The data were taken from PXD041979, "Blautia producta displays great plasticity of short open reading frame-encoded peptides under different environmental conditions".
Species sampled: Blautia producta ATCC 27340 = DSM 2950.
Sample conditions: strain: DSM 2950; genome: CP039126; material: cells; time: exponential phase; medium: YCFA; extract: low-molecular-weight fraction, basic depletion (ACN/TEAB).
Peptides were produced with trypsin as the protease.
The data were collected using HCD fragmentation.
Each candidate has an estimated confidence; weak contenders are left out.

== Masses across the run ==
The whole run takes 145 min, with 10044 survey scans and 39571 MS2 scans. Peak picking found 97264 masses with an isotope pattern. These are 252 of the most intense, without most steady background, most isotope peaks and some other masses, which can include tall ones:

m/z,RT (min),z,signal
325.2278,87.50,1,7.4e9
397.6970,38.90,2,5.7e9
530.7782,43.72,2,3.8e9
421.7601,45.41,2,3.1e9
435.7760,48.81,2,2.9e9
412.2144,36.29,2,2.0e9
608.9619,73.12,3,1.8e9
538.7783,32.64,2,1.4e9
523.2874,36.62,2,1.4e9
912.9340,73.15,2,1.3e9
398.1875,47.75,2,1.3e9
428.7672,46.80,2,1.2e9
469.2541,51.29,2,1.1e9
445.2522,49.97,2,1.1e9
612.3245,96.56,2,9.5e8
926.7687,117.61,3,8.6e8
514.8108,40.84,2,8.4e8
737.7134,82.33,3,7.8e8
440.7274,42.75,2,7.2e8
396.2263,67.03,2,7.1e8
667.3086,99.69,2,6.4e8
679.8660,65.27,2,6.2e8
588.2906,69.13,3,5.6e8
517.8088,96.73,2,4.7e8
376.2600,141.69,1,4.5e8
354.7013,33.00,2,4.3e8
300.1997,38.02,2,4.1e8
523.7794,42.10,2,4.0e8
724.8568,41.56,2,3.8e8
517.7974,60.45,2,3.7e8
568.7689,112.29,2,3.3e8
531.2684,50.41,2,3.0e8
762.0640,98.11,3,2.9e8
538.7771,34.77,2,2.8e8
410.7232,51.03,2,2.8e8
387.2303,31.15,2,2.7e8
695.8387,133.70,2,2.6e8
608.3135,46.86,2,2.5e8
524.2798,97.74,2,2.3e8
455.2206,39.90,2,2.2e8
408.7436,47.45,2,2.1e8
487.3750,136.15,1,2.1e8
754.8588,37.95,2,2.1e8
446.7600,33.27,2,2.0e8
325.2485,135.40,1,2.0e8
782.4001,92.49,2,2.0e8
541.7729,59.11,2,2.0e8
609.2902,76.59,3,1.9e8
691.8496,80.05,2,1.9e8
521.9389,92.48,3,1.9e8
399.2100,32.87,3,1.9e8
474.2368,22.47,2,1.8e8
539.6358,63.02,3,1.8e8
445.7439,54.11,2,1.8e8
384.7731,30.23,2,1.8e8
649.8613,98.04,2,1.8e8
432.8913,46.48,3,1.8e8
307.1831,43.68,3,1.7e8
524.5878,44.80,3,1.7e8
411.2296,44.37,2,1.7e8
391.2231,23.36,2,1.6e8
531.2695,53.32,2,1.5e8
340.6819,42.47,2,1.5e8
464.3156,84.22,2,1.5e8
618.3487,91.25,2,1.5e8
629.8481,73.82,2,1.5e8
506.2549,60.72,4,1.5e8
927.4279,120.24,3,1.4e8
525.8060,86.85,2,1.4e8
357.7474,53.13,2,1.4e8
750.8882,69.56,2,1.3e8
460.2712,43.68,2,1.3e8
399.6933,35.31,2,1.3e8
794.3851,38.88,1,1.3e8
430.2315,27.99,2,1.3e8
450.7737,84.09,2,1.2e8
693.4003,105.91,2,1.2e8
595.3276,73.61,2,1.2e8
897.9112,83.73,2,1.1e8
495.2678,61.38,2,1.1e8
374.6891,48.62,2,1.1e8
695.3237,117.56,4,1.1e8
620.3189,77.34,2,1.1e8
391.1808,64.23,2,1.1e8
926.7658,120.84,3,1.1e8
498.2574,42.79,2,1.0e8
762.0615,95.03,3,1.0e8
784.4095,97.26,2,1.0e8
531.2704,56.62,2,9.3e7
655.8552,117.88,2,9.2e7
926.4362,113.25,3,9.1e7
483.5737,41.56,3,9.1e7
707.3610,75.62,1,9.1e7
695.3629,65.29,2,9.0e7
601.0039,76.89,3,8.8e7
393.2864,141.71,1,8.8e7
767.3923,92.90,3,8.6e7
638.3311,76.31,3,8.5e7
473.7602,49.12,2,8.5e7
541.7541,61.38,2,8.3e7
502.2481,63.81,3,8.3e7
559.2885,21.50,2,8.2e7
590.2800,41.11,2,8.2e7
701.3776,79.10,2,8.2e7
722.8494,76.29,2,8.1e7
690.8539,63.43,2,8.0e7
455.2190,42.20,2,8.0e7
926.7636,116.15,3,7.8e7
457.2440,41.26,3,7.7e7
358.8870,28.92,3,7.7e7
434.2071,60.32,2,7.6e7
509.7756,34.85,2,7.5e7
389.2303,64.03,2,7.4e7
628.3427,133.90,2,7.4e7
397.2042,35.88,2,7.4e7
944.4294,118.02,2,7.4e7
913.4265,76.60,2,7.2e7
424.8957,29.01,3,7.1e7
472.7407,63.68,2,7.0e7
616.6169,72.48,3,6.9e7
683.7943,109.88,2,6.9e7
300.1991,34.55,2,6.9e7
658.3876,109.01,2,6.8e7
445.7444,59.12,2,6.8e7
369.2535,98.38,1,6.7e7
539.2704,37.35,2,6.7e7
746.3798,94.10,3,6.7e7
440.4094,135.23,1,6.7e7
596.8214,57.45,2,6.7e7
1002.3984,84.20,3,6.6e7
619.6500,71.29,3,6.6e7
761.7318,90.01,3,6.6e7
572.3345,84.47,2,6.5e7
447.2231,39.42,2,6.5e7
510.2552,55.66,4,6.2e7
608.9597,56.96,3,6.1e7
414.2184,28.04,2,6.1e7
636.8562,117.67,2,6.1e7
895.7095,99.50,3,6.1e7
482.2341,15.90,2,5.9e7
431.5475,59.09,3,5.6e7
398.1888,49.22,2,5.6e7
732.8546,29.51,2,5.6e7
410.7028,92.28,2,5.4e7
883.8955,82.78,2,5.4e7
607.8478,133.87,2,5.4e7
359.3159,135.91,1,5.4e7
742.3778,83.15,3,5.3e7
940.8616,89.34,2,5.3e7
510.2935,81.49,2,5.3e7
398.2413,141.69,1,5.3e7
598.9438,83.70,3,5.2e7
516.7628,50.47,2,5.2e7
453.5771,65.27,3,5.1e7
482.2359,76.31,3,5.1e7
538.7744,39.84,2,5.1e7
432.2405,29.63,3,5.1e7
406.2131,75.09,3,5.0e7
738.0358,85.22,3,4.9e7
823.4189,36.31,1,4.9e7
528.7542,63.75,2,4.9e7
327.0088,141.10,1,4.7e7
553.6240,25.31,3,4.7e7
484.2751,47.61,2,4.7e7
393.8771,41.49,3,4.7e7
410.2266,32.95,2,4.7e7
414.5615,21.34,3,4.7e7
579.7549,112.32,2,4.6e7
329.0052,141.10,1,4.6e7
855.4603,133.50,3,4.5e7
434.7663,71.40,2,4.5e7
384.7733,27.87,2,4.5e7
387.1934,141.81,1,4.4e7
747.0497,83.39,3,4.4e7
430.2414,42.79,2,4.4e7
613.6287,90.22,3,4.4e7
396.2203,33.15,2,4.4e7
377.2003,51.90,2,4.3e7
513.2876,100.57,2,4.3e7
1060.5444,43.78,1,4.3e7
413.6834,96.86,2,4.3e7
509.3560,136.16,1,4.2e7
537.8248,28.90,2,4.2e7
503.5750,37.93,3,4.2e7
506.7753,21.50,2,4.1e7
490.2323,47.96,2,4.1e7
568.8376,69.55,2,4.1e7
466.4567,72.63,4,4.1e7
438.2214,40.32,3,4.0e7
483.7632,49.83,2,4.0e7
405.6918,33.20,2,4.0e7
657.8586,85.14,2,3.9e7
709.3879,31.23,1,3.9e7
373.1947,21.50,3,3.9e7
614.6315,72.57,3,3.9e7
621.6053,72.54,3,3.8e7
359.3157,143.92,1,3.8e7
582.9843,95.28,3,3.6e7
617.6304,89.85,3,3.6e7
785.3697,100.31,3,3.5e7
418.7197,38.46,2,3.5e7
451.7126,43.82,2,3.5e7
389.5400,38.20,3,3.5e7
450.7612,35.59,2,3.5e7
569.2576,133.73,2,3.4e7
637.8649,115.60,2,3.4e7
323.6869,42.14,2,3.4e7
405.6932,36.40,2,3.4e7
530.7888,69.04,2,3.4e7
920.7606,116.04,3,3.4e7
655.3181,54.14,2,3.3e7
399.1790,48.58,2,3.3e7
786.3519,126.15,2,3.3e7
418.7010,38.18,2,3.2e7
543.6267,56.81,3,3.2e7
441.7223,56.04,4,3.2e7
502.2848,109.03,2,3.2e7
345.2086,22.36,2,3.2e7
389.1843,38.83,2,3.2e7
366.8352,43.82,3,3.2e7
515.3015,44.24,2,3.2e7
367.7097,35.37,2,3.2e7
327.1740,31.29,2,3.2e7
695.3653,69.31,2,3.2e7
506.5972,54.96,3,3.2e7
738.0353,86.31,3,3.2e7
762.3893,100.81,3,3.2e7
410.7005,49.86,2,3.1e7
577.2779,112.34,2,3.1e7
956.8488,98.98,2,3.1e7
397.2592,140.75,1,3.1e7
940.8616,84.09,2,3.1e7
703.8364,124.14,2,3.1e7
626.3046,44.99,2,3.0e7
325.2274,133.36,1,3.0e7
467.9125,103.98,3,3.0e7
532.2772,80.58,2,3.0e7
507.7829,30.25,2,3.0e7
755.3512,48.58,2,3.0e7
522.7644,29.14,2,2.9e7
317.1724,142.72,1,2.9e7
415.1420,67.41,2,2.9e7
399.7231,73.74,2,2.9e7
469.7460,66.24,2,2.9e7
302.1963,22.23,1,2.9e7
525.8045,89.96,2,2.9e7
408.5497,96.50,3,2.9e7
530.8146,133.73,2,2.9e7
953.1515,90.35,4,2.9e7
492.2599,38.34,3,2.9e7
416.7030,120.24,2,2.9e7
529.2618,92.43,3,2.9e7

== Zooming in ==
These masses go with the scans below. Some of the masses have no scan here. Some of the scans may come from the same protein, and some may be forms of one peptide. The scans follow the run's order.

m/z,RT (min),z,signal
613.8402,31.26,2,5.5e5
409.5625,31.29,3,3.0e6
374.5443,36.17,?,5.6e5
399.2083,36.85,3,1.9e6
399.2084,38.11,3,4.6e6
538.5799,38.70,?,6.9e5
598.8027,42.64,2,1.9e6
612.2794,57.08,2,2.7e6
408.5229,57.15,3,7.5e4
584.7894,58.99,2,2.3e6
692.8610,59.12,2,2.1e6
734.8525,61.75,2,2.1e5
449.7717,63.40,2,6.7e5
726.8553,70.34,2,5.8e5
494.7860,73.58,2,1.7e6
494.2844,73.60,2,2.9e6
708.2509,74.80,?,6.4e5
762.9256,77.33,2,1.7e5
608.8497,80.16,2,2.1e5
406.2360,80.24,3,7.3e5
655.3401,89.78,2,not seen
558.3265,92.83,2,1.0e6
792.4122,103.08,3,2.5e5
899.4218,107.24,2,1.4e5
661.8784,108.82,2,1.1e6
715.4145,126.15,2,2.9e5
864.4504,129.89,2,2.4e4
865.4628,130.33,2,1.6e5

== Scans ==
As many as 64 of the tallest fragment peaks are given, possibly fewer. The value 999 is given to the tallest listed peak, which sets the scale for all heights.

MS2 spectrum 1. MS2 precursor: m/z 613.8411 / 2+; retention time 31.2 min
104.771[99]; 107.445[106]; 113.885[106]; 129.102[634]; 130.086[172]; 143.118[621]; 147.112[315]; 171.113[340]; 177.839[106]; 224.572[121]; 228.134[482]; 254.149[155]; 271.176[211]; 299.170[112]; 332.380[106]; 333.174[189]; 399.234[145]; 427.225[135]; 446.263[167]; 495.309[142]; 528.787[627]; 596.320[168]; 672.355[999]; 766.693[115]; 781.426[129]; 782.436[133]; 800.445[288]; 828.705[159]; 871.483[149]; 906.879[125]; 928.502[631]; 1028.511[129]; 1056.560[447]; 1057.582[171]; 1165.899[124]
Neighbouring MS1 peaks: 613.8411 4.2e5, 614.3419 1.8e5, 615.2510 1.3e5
Fragment ions: 129.10 y1-H2O, 130.09 y1-NH3, 143.12 a2, 147.11 y1, 171.11 b2, 228.13 b3, 271.18 a4, 299.17 b4, 333.17 y3, 399.23 a6, 427.23 b6, 446.26 y4, 528.79 y11++, 672.36 y6, 781.43 b9, 782.44 y7-H2O, 800.45 y7, 871.48 y8, 928.50 y9, 1056.56 y11
Sequences that fit:
1) GLGAGAKPEIGEK (very high, 99%)

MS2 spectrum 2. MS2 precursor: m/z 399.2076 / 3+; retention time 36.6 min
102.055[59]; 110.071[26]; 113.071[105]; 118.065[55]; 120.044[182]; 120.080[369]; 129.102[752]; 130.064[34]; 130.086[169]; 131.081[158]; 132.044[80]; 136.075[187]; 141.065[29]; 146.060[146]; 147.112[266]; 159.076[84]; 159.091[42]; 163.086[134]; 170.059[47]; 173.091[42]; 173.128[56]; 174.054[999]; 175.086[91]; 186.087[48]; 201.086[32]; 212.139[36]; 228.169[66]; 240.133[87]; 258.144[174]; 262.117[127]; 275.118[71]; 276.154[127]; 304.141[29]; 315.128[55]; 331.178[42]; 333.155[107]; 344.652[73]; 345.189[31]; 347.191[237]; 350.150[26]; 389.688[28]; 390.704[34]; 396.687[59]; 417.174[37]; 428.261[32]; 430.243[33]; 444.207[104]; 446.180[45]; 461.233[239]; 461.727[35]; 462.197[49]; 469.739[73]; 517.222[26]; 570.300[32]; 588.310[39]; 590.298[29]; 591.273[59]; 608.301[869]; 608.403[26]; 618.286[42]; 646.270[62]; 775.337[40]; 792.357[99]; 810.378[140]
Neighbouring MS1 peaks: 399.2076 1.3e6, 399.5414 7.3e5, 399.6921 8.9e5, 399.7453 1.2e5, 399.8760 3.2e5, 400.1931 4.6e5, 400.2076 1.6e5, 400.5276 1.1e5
Fragment ions: 102.06 Imm-E, 120.08 Imm-F, 129.10 y1-H2O, 130.09 y1-NH3, 131.08 a2, 141.07 b2-H2O, 147.11 y1, 159.08 b2, 159.09 Imm-W, 173.09 y3-H2O++, 240.13 b3-H2O, 258.14 b3, 276.15 y2, 304.14 y5-NH3++, 396.69 y6-H2O++, 469.74 y7++, 792.36 y6-H2O, 810.38 y6
Sequences that fit:
1) GTVKWFNSEK (moderate, 75%)

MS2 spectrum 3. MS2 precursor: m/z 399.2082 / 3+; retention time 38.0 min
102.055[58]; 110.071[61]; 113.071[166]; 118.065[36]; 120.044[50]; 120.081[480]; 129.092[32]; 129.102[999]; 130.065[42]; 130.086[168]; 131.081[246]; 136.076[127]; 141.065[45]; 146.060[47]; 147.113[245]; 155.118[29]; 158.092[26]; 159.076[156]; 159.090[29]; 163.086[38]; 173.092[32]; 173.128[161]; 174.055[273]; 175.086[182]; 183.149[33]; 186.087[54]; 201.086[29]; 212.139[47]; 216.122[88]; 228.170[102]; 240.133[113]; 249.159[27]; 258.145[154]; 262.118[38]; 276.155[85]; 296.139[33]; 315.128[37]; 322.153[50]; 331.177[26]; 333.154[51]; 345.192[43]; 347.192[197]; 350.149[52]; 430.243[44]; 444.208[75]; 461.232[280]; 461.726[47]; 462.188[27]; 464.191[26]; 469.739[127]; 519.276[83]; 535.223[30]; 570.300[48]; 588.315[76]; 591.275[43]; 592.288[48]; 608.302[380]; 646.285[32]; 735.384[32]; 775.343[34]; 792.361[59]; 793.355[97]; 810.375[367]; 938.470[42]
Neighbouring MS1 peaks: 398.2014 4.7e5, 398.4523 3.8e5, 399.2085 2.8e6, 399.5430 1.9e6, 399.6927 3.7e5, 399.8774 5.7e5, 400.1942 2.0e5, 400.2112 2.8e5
Fragment ions: 102.06 Imm-E, 120.08 Imm-F, 129.10 y1-H2O, 130.09 y1-NH3, 131.08 a2, 141.07 b2-H2O, 147.11 y1, 159.08 b2, 159.09 Imm-W, 173.09 y3-H2O++, 228.17 VK internal, 240.13 b3-H2O, 258.15 b3, 262.12 FN internal, 276.16 y2, 469.74 y7++, 519.28 y8++, 792.36 y6-H2O, 793.36 y6-NH3, 810.38 y6, 938.47 y7
Sequences that fit:
1) GTVKWFNSEK (moderate, 80%)

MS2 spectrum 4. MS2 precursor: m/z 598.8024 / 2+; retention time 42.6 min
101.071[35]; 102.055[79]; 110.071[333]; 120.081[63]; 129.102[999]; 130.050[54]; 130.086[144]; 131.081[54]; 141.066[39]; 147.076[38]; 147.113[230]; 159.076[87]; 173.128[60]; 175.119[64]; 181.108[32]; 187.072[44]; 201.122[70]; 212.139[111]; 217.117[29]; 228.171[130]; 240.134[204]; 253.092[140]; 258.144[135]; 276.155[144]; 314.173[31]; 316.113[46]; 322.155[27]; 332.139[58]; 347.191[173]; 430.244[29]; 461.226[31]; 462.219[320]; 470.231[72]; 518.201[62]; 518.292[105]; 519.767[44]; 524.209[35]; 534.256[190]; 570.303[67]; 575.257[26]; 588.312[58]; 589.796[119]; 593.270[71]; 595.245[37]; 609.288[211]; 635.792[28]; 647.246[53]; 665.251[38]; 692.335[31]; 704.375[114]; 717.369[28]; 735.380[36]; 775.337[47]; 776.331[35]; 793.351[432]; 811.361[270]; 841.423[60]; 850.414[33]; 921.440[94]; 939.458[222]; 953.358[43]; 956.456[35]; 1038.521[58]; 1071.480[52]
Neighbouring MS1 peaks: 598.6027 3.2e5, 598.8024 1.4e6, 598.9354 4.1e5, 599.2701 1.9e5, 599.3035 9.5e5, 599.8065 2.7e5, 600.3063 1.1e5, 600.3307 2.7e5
Fragment ions: 102.06 Imm-E, 120.08 Imm-F, 129.10 y1-H2O, 130.09 y1-NH3, 131.08 a2, 141.07 b2-H2O, 147.11 y1, 159.08 b2, 240.13 b3-H2O, 258.14 b3, 276.16 y2, 461.23 b8++, 470.23 y7++, 519.77 y8++, 589.80 parent-H2O++, 793.35 y6-H2O, 811.36 y6, 921.44 b8, 939.46 y7, 1038.52 y8
Sequences that fit:
1) GTVKWFN[Deamidated]SEK (moderate, 80%)

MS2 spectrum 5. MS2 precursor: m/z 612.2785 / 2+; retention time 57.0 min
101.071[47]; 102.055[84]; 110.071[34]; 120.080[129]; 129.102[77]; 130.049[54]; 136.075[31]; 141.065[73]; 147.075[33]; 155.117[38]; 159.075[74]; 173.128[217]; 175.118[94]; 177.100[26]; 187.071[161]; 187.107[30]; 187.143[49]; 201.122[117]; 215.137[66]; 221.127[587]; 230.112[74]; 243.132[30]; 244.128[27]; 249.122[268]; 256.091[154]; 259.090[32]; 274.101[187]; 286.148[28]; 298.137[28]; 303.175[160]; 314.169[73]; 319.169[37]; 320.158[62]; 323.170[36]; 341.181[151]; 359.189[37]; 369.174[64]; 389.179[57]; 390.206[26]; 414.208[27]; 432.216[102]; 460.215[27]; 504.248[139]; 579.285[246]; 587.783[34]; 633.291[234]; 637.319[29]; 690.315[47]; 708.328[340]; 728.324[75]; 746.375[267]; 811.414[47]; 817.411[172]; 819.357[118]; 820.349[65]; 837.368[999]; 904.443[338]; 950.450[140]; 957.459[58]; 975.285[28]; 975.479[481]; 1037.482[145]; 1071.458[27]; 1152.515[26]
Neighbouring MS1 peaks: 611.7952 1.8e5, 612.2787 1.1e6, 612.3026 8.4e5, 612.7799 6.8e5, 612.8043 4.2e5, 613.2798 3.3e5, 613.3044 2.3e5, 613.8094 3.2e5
Fragment ions: 101.07 Imm-Q, 102.06 Imm-E, 120.08 Imm-F, 159.08 a2, 173.13 SI-CO internal, 175.12 y1, 187.07 b2, 201.12 SI internal, 215.14 IE-CO internal, 243.13 IE internal, 256.09 b3-H2O, 259.09 EE internal, 274.10 b3, 286.15 y2-NH3, 303.18 y2, 369.17 b4-H2O, 414.21 y3-H2O, 432.22 y3, 579.29 y4, 690.32 y5-H2O, 708.33 y5, 819.36 y6-H2O, 820.35 y6-NH3, 837.37 y6, 950.45 y7, 1037.48 y8, 1152.52 y9
Sequences that fit:
1) ADSIEEFEQR (very high, 99%)

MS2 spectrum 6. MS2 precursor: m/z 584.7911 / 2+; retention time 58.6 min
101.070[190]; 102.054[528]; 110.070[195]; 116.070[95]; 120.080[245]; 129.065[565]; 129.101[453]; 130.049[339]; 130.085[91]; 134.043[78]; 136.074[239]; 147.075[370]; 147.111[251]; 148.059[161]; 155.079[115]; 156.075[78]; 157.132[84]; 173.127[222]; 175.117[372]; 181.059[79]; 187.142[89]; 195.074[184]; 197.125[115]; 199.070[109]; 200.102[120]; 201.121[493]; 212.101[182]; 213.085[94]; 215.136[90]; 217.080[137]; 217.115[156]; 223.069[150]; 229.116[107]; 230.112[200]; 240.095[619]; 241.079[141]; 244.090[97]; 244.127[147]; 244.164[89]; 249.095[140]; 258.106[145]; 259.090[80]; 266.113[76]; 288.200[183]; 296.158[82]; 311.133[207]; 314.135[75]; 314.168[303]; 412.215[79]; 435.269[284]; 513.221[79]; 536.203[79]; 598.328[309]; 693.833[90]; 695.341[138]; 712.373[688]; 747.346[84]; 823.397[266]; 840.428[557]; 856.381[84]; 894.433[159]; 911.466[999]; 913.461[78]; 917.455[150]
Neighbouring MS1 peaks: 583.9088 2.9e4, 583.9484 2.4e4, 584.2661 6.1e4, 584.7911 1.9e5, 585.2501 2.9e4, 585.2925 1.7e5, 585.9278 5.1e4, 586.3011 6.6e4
Fragment ions: 101.07 Imm-Q, 102.05 a1, 120.08 Imm-F, 136.07 Imm-Y, 175.12 y1, 200.10 QA internal, 230.11 a2, 240.10 b2-H2O, 241.08 b2-NH3, 258.11 b2, 288.20 y2, 311.13 b3-H2O, 435.27 y3, 598.33 y4, 695.34 y5-NH3, 712.37 y5, 823.40 y6-NH3, 840.43 y6, 894.43 y7-NH3, 911.47 y7
Sequences that fit:
1) EQAQNYFLR (very high, 99%)

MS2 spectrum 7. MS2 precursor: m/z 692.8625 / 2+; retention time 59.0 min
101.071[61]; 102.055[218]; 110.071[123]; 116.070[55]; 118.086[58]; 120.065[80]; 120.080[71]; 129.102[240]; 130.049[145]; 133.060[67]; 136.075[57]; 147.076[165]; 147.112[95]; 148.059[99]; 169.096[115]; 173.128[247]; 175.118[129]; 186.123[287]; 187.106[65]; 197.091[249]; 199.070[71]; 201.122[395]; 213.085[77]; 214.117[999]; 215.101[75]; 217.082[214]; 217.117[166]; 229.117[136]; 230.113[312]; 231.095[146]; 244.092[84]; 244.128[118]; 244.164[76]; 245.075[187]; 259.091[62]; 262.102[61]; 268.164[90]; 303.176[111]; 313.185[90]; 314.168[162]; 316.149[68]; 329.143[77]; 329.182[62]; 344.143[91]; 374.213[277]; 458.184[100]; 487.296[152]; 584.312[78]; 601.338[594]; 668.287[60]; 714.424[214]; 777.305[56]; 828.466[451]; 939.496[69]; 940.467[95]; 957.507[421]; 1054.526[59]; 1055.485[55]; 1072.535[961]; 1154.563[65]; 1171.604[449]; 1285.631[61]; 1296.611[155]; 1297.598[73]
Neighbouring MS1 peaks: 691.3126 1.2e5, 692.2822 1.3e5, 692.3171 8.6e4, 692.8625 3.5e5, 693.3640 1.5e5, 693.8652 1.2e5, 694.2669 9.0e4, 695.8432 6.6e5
Fragment ions: 101.07 Imm-Q, 102.06 Imm-E, 175.12 y1, 186.12 a2, 187.11 VD-CO internal, 197.09 b2-NH3, 214.12 b2, 215.10 VD internal, 217.08 DE-CO internal, 244.09 EN internal, 245.08 DE internal, 303.18 y2, 313.19 b3, 329.14 NVD internal, 344.14 VDE internal, 374.21 y3, 458.18 NVDE internal, 487.30 y4, 584.31 y5-NH3, 601.34 y5, 714.42 y6, 828.47 y7, 939.50 y8-H2O, 957.51 y8, 1054.53 y9-H2O, 1072.54 y9, 1154.56 y10-NH3, 1171.60 y10
Sequences that fit:
1) VNVDENINLAQR (very high, 99%)

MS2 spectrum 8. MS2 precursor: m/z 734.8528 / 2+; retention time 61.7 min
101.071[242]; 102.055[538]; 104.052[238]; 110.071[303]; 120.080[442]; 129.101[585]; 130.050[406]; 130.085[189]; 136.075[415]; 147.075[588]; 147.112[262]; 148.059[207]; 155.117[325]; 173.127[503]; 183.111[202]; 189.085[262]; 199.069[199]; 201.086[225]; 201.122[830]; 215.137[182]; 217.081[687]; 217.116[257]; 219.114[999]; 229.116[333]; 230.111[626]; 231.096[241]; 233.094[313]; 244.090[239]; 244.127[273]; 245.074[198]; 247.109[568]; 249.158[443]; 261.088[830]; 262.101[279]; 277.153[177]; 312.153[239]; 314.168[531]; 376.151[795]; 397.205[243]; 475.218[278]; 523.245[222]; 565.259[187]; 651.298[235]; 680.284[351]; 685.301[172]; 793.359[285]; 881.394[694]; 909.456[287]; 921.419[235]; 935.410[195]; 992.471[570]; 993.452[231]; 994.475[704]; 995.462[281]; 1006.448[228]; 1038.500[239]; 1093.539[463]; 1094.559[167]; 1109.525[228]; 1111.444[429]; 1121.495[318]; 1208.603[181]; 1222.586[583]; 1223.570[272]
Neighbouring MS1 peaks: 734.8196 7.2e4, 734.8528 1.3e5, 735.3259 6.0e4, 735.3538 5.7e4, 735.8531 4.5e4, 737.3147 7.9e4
Fragment ions: 101.07 Imm-Q, 102.06 Imm-E, 104.05 Imm-M, 120.08 Imm-F, 129.10 y1-H2O, 130.09 y1-NH3, 147.11 y1, 183.11 b2-CH4SO, 219.11 a2, 244.13 y2-H2O, 247.11 b2, 312.15 b3-CH4SO, 376.15 b3, 475.22 b4, 523.25 y4, 651.30 y5, 881.39 y7, 994.48 y8, 1093.54 y9, 1222.59 y10
Sequences that fit:
1) M[Oxidation]VEVITEQNFDK (very high, 99%)

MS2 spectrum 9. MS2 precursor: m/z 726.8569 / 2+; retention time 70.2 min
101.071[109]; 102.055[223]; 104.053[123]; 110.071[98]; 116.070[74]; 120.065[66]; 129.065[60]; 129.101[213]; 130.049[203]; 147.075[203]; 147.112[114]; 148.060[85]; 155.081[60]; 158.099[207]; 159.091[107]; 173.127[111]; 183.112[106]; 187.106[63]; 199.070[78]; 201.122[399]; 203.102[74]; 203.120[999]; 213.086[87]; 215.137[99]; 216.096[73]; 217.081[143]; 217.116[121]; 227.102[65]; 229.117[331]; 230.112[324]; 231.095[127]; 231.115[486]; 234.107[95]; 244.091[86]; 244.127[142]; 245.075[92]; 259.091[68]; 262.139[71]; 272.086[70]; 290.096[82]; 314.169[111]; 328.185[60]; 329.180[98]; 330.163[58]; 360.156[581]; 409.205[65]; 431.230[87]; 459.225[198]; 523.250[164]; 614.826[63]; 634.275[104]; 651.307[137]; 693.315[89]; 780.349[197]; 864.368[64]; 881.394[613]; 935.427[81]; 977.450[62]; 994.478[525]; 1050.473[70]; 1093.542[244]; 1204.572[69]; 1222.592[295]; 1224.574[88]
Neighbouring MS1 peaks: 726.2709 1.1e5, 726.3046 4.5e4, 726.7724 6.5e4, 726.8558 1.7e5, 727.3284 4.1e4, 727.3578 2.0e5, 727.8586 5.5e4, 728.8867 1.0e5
Compared with scan 8, this peptide measures about 15.99 Da lighter. Recurring here: scan 8's y1, y4, y5, y7, y8, y9 and y10. Shifted by that mass: that scan's b2 to 231.12, b3 to 360.16, b4 to 459.23.
Fragment ions: 101.07 Imm-Q, 102.06 Imm-E, 104.05 Imm-M, 129.10 y1-H2O, 147.11 y1, 201.12 VE-CO internal, 203.10 TE-CO internal, 203.12 a2, 213.09 TE-H2O internal, 215.14 IT internal, 229.12 VE internal, 231.10 TE internal, 231.12 b2, 244.13 y2-H2O, 262.14 y2, 328.19 VEV internal, 360.16 b3, 409.21 y3, 431.23 a4, 459.23 b4, 523.25 y4, 634.28 y5-NH3, 651.31 y5, 780.35 y6, 864.37 y7-NH3, 881.39 y7, 977.45 y8-NH3, 994.48 y8, 1093.54 y9, 1204.57 y10-H2O, 1222.59 y10
Sequences that fit:
1) MVEVITEQNFDK (very high, 99%)

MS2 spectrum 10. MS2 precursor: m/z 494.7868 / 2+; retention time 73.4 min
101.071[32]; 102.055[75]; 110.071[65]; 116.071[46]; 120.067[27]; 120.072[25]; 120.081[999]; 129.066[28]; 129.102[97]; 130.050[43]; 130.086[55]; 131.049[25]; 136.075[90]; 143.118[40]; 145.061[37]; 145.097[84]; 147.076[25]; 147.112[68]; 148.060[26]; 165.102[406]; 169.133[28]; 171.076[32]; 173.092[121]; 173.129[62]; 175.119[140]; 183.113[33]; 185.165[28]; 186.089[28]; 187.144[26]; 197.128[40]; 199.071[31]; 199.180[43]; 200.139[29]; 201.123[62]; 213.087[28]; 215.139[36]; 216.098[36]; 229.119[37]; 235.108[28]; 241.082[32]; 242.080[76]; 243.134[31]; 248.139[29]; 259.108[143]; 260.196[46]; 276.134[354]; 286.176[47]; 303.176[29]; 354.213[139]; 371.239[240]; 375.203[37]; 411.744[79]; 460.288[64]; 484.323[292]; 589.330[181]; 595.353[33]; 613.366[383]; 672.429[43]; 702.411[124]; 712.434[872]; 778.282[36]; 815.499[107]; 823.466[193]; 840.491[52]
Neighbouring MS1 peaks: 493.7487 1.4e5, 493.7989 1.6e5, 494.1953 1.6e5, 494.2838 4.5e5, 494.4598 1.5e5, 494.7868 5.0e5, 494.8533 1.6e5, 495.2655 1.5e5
Fragment ions: 101.07 Imm-Q, 102.06 Imm-E, 120.08 Imm-F, 169.13 PV-CO internal, 175.12 y1, 197.13 PV internal, 201.12 VE-CO internal, 215.14 EI-CO internal, 229.12 VE internal, 243.13 EI internal, 248.14 a2, 259.11 b2-NH3, 276.13 b2, 354.21 y3-NH3, 371.24 y3, 375.20 b3, 411.74 y7-H2O++, 484.32 y4, 595.35 y5-H2O, 613.37 y5, 712.43 y6, 823.47 y7-NH3, 840.49 y7
Sequences that fit:
1) FQVEIPVR with an M+1 precursor (very high, 99%)

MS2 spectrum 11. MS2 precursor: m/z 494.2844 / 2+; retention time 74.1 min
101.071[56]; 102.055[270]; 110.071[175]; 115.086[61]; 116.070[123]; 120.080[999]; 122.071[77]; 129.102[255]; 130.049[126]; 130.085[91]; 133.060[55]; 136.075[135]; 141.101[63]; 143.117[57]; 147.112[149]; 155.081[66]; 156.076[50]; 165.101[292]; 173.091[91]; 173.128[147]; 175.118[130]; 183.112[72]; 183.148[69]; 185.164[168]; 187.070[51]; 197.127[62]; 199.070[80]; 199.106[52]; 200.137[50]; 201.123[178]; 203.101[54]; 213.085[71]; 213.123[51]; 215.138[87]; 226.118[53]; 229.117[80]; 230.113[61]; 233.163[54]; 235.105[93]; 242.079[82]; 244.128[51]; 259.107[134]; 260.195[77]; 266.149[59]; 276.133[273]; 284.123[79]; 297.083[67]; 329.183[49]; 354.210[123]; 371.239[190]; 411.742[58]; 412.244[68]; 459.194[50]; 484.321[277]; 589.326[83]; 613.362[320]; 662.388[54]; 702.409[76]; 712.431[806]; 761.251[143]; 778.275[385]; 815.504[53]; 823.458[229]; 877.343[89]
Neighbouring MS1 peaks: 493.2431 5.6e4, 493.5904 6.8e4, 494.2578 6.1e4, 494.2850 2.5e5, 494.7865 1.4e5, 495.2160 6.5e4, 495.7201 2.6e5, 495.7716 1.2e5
Fragment ions: 101.07 Imm-Q, 102.06 Imm-E, 120.08 Imm-F, 175.12 y1, 197.13 PV internal, 201.12 VE-CO internal, 229.12 VE internal, 259.11 b2-NH3, 276.13 b2, 354.21 y3-NH3, 371.24 y3, 411.74 y7-H2O++, 484.32 y4, 613.36 y5, 712.43 y6, 823.46 y7-NH3
Sequences that fit:
1) FQVEIPVR (high, 90%)

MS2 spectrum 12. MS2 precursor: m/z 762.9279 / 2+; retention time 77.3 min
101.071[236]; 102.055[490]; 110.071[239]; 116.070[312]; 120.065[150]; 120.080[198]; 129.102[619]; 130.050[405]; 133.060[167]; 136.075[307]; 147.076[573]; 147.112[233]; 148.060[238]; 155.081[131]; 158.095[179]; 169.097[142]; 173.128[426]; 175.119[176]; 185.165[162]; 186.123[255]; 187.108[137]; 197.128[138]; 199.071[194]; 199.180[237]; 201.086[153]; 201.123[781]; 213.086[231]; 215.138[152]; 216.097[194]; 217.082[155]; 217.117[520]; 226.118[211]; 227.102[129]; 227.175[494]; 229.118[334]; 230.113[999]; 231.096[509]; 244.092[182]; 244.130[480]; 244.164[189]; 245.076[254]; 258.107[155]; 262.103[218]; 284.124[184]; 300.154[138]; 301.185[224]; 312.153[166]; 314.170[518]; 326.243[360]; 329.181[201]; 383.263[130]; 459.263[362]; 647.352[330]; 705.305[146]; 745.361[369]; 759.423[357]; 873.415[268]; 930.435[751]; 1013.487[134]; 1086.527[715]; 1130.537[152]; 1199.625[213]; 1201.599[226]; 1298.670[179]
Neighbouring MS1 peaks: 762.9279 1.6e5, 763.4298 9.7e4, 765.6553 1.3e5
Fragment ions: 175.12 y1, 199.18 a2, 227.18 b2, 326.24 b3, 383.26 IVIG internal, 459.26 y4, 745.36 y7, 873.42 y9, 930.44 y10, 1086.53 y12, 1298.67 y14
Sequences that fit:
1) IIVIGVGGAGNN[Deamidated]AVNR (high, 85%)
2) IIVIGVGGAGN[Deamidated]NAVNR (very low, 5%)
3) IIVIGVGGAGNNAVN[Deamidated]R (very low, 5%)
These differ only in where the modification sits.

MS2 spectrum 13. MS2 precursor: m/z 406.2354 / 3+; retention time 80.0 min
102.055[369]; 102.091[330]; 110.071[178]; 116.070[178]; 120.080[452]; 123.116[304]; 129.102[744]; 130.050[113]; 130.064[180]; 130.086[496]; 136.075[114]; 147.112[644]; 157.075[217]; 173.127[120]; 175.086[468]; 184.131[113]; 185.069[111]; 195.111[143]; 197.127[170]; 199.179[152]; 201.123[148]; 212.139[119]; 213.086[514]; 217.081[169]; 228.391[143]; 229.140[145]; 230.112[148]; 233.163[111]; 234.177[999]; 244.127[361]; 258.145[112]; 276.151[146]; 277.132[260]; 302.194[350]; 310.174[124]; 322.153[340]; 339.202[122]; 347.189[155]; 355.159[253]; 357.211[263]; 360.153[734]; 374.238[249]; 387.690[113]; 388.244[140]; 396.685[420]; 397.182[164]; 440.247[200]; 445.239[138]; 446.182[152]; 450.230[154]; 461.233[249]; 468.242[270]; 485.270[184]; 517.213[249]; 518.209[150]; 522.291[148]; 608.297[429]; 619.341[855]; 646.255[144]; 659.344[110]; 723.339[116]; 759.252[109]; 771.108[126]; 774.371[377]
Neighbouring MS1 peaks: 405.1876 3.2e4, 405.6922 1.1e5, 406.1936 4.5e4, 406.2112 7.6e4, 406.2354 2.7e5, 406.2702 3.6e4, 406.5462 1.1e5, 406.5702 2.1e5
Fragment ions: 120.08 Imm-F, 129.10 y1-H2O, 130.09 y1-NH3, 147.11 y1, 244.13 b2, 310.17 y5++, 339.20 b3-H2O, 357.21 b3, 360.15 PDF internal, 468.24 b4-NH3, 485.27 b4, 522.29 y4, 619.34 y5
Sequences that fit:
1) KDIQIPDFLK (high, 95%)

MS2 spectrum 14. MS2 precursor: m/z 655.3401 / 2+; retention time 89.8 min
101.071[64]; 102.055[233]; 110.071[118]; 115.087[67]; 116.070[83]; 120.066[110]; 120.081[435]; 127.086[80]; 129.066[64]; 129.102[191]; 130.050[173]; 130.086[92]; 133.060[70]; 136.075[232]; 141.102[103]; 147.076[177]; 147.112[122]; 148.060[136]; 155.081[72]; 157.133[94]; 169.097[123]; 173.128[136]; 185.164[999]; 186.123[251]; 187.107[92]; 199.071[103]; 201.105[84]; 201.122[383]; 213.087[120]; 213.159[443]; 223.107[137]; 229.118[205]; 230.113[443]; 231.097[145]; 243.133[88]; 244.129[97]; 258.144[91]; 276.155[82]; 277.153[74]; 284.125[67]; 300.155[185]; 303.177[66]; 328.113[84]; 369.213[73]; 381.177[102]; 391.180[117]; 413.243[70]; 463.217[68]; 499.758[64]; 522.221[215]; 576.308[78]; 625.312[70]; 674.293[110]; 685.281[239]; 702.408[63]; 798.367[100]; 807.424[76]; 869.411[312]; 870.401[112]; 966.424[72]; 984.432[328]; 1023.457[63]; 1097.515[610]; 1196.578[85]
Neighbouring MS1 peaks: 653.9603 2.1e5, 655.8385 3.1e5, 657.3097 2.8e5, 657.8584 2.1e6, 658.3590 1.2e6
Fragment ions: 102.06 Imm-E, 129.10 y1-H2O, 130.09 y1-NH3, 136.08 Imm-Y, 147.11 y1, 185.16 a2, 201.12 LD-CO internal, 213.16 b2, 229.12 LD internal, 258.14 y2-H2O, 276.16 y2, 277.15 LY internal, 300.16 LDA internal, 391.18 y3, 463.22 DALY internal, 522.22 y4, 685.28 y5, 798.37 y6, 869.41 y7, 966.42 y8-H2O, 984.43 y8, 1097.52 y9, 1196.58 y10
Sequences that fit:
1) IVLDALYMDEK (very high, 99%)

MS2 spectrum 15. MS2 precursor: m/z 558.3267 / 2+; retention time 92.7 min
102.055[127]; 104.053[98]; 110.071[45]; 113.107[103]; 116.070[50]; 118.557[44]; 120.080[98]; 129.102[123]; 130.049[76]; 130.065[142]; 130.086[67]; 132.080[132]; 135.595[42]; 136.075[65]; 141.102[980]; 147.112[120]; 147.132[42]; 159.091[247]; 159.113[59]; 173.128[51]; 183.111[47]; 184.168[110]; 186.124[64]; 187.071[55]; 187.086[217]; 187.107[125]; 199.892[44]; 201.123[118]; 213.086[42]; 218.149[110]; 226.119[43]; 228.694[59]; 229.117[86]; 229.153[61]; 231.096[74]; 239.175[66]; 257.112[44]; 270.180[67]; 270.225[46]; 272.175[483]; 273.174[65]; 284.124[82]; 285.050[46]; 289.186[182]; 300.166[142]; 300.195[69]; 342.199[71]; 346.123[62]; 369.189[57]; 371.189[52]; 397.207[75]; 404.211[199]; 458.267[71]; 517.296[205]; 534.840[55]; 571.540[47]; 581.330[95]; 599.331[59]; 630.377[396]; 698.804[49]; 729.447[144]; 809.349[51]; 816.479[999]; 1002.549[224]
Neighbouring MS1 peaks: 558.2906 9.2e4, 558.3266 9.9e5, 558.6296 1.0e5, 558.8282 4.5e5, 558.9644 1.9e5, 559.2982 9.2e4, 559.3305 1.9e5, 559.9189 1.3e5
Fragment ions: 129.10 y1-H2O, 130.09 y1-NH3, 147.11 y1, 159.09 Imm-W, 159.11 SV-CO internal, 187.07 DA internal, 187.11 SV internal, 201.12 y2-NH3, 218.15 y2, 229.12 LD internal, 272.18 a2, 289.19 y3, 300.17 b2, 342.20 LLD internal, 369.19 b3-H2O, 371.19 LDAA internal, 404.21 y4, 517.30 y5, 630.38 y6, 729.45 y7, 816.48 y8, 1002.55 y9
Sequences that fit:
1) IWSVLLDAAK (very high, 99%)

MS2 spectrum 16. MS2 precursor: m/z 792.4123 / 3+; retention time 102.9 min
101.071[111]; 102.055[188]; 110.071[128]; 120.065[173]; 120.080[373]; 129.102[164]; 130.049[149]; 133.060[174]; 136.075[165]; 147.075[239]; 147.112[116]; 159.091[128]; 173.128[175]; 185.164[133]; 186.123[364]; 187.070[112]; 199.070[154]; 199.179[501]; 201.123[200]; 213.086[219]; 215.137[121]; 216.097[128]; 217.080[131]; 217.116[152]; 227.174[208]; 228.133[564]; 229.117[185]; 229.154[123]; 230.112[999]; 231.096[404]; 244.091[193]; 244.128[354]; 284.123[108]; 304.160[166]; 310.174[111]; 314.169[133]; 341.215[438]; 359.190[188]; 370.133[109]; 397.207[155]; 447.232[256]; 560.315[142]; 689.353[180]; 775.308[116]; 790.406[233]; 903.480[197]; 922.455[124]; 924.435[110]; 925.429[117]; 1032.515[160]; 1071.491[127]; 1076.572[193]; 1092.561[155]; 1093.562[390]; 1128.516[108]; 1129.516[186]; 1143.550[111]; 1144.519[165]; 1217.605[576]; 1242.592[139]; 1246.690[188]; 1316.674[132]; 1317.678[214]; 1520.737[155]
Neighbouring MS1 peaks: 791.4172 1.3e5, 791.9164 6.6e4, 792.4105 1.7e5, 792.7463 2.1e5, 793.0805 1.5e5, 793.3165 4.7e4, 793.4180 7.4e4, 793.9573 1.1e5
Fragment ions: 101.07 Imm-Q, 102.06 Imm-E, 110.07 Imm-H, 120.08 Imm-F, 129.10 y1-H2O, 136.08 Imm-Y, 147.08 y2-NH3++, 147.11 y1, 199.18 a2, 227.17 b2, 310.17 y2, 341.22 b3, 447.23 y3, 560.32 y4, 689.35 y5, 790.41 y6, 903.48 y7, 1143.55 y9-NH3, 1217.61 y10, 1316.67 y11
Sequences that fit:
1) LLNEGSIQGFVGQELTEIHYK (very high, 99%)

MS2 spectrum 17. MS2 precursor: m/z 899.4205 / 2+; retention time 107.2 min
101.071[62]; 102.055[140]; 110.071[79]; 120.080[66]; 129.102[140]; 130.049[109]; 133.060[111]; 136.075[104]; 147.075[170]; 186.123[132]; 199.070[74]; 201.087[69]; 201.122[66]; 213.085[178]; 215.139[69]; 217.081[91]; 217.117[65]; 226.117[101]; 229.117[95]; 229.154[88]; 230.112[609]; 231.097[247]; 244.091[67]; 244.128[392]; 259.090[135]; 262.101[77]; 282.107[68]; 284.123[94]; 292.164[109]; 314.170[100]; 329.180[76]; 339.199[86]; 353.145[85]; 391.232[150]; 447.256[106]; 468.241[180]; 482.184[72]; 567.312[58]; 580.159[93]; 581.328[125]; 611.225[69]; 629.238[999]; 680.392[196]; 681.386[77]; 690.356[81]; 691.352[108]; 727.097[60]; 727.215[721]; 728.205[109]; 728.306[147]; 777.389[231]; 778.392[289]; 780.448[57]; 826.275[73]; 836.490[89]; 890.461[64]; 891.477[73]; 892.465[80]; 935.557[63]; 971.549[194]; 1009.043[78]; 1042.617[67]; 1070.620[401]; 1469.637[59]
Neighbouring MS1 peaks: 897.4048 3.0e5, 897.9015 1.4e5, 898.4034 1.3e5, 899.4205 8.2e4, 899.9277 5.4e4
Fragment ions: no ion series assigned
Sequences that fit: unassigned

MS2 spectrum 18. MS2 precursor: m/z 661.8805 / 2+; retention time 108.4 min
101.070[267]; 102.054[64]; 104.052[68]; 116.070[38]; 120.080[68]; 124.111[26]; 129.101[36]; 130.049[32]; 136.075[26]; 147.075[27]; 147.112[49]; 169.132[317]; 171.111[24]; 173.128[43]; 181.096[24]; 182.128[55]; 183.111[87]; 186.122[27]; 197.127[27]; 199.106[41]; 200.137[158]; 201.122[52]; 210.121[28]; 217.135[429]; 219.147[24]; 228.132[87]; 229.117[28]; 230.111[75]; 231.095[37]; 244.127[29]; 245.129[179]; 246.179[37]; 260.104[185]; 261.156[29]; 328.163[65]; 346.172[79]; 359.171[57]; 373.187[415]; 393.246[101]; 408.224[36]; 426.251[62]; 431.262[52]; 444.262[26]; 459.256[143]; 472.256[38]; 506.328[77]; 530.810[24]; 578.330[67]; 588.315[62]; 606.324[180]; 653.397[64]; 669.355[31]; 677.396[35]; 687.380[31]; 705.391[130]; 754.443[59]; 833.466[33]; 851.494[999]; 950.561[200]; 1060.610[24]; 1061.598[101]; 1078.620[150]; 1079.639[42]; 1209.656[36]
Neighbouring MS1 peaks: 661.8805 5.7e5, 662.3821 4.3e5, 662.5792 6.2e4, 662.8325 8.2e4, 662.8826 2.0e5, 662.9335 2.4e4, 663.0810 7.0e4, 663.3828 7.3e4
Fragment ions: 101.07 Imm-Q, 104.05 Imm-M, 120.08 Imm-F, 129.10 y1-H2O, 147.11 y1, 169.13 VP-CO internal, 171.11 PT-CO internal, 181.10 PT-H2O internal, 197.13 VP internal, 199.11 PT internal, 200.14 QV-CO internal, 217.14 a2, 228.13 QV internal, 245.13 b2, 246.18 y2, 260.10 MQ internal, 261.16 FL internal, 328.16 PTF-H2O internal, 346.17 PTF internal, 359.17 MQV internal, 373.19 b3, 393.25 y3, 408.22 FLF internal, 426.25 y7++, 444.26 a4, 459.26 PTFL internal, 472.26 b4, 506.33 y4, 530.81 y9-H2O++, 606.32 PTFLF internal, 653.40 y5, 705.39 PTFLFV internal, 754.44 y6, 851.49 y7, 950.56 y8, 1060.61 y9-H2O, 1061.60 y9-NH3, 1078.62 y9, 1209.66 y10
Sequences that fit:
1) IMQVPTFLFVK (very high, 99%)

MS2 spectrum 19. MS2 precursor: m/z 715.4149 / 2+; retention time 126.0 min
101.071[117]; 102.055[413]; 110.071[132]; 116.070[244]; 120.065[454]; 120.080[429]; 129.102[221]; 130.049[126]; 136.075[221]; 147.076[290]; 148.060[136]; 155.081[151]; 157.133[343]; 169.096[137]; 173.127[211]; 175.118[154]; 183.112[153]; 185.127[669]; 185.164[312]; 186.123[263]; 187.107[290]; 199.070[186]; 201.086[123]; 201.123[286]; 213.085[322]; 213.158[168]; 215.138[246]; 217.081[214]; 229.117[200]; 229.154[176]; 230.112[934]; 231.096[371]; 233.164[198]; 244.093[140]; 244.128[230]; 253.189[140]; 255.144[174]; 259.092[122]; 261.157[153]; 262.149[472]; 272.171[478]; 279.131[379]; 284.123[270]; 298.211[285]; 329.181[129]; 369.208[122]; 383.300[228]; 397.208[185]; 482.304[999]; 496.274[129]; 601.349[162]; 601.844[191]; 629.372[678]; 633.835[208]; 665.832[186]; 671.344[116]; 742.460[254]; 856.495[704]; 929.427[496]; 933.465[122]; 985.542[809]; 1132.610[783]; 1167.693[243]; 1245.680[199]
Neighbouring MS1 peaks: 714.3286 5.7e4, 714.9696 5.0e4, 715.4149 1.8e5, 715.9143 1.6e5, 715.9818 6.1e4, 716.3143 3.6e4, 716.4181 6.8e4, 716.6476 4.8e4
Fragment ions: 102.06 Imm-E, 120.08 Imm-F, 157.13 a2, 175.12 y1, 185.13 b2, 255.14 y2-NH3, 272.17 y2, 298.21 b3, 482.30 y4, 629.37 y5, 671.34 b6-NH3, 742.46 y6, 856.50 y7, 985.54 y8, 1132.61 y9, 1245.68 y10
Sequences that fit:
1) LALFENLFPIPR (very high, 99%)

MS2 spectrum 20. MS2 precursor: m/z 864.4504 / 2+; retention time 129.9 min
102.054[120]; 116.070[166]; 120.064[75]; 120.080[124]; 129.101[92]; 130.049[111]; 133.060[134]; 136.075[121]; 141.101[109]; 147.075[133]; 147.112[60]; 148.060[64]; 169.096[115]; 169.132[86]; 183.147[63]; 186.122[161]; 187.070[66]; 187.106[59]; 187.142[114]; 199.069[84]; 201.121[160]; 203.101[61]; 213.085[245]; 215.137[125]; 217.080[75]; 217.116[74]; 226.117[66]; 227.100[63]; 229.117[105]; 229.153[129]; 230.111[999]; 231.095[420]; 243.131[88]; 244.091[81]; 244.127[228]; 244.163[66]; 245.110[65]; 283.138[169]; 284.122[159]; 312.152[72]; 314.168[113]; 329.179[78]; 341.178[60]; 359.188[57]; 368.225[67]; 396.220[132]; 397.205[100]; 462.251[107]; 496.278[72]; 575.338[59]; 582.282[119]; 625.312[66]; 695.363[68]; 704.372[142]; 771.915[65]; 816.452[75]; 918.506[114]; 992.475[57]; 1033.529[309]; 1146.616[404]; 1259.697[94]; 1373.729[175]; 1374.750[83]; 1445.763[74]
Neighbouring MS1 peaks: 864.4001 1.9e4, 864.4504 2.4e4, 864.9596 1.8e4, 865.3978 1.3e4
Fragment ions: 102.05 Imm-E, 129.10 y1-H2O, 147.11 y1, 187.07 b2, 217.12 y2-NH3, 283.14 PAN internal, 284.12 b3, 396.22 PANL internal, 462.25 y4, 575.34 y5, 582.28 b6, 695.36 b7, 704.37 y6, 918.51 y8, 1033.53 y9, 1146.62 y10, 1259.70 y11, 1373.73 y12
Sequences that fit:
1) ADPANLLDTIEIDLSK (high, 90%)

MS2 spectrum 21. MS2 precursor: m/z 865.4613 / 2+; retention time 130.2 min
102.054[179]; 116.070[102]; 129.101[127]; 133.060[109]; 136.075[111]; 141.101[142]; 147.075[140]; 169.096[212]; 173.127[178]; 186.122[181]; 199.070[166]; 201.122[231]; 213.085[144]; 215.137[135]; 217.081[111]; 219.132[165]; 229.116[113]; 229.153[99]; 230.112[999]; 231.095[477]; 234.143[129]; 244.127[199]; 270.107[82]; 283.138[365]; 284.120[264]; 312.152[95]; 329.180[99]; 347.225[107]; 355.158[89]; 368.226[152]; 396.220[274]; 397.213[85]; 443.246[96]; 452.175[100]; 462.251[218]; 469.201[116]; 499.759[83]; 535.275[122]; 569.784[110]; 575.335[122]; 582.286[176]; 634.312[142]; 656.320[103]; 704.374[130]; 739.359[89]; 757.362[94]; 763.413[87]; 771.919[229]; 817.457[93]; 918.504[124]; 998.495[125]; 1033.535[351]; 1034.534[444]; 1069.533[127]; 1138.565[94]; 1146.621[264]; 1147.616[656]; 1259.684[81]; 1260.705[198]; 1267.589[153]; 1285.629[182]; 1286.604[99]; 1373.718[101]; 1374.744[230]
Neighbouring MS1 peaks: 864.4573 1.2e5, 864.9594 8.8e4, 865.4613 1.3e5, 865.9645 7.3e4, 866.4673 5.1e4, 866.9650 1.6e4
Fragment ions: 102.05 Imm-E, 129.10 y1-H2O, 234.14 y2, 283.14 PAN internal, 284.12 b3, 347.23 y3, 355.16 b4, 396.22 PANL internal, 443.25 LLDT internal, 452.18 b5-NH3, 462.25 y4, 469.20 b5, 575.34 y5, 582.29 b6, 704.37 y6, 817.46 y7, 918.50 y8, 1033.54 y9, 1034.53 y9 M+1, 1146.62 y10, 1147.62 y10 M+1, 1259.68 y11
Sequences that fit:
1) ADPANLLDTIEIDLSK with an M+2 precursor (very high, 99%)

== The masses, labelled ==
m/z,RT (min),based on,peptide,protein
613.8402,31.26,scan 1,GLGAGAKPEIGEK,ftsZ
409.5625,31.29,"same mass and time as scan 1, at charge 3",GLGAGAKPEIGEK,ftsZ
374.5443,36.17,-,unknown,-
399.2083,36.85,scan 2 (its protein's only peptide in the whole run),GTVKWFNSEK (uncertain),"Cold-shock protein (A0ABX6J4K7), if the peptide is right (rests on one peptide)"
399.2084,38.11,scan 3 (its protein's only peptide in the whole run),GTVKWFNSEK (uncertain),"Cold-shock protein (A0ABX6J4K7), if the peptide is right (rests on one peptide)"
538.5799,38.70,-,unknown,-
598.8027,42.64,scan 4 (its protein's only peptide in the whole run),GTVKWFN[Deamidated]SEK (uncertain),"Cold-shock protein (A0ABX6J4K7), if the peptide is right (rests on one peptide)"
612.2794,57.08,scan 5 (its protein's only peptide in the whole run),ADSIEEFEQR,3-isopropylmalate dehydrogenase (A0ABZ0ULW7) (rests on one peptide)
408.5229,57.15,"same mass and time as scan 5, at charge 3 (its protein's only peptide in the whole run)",ADSIEEFEQR,3-isopropylmalate dehydrogenase (A0ABZ0ULW7) (rests on one peptide)
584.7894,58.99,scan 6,EQAQNYFLR,Barstar family protein (A0ABX6J7G0)
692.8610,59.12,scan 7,VNVDENINLAQR,Thioredoxin (A0ABZ0UIK1)
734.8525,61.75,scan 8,M[Oxidation]VEVITEQNFDK,Thioredoxin (A0ABZ0UIK1)
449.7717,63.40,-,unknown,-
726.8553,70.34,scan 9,MVEVITEQNFDK,Thioredoxin (A0ABZ0UIK1)
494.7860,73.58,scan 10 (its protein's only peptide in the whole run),FQVEIPVR with an M+1 precursor,Acyl carrier protein (A0ABX6J2J2) (rests on one peptide)
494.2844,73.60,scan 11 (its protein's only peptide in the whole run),FQVEIPVR,Acyl carrier protein (A0ABX6J2J2) (rests on one peptide)
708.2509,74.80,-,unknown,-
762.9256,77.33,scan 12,IIVIGVGGAGNN[Deamidated]AVNR (site uncertain),ftsZ
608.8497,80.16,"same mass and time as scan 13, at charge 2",KDIQIPDFLK,ftsZ
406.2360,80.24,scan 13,KDIQIPDFLK,ftsZ
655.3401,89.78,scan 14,IVLDALYMDEK,Barstar family protein (A0ABX6J7G0)
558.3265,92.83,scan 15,IWSVLLDAAK,Barstar family protein (A0ABX6J7G0)
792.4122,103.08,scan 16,LLNEGSIQGFVGQELTEIHYK,50S ribosomal protein L25 (A0ABX6J3C3)
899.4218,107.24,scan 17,unknown,-
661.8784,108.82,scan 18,IMQVPTFLFVK,Thioredoxin (A0ABZ0UIK1)
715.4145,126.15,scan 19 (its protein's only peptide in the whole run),LALFENLFPIPR,FprA family A-type flavoprotein (A0ABX6J3W3) (rests on one peptide)
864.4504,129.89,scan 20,ADPANLLDTIEIDLSK,50S ribosomal protein L25 (A0ABX6J3C3)
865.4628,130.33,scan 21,ADPANLLDTIEIDLSK with an M+2 precursor,50S ribosomal protein L25 (A0ABX6J3C3)

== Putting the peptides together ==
- Scans 1, 12 and 13: 3 peptides of Cell division protein FtsZ (ftsZ, A0ABX6JKT2). These scans cover residues 11-26, 65-77 and 383-392 of its 395 residues.
- Scans 6, 14 and 15: 3 peptides of Barstar family protein (GXM18_11290, A0ABX6J7G0). These scans cover residues 3-13 and 55-73 of its 82 residues.
- Scans 7, 8, 9 and 18: 3 peptides of Thioredoxin (trxA_2, A0ABZ0UIK1). These scans cover residues 1-12, 56-67 and 70-80 of its 105 residues.
- Scans 16, 20 and 21: 2 peptides of 50S ribosomal protein L25 (GXM18_03175, A0ABX6J3C3). These scans cover residues 106-142 of its 196 residues.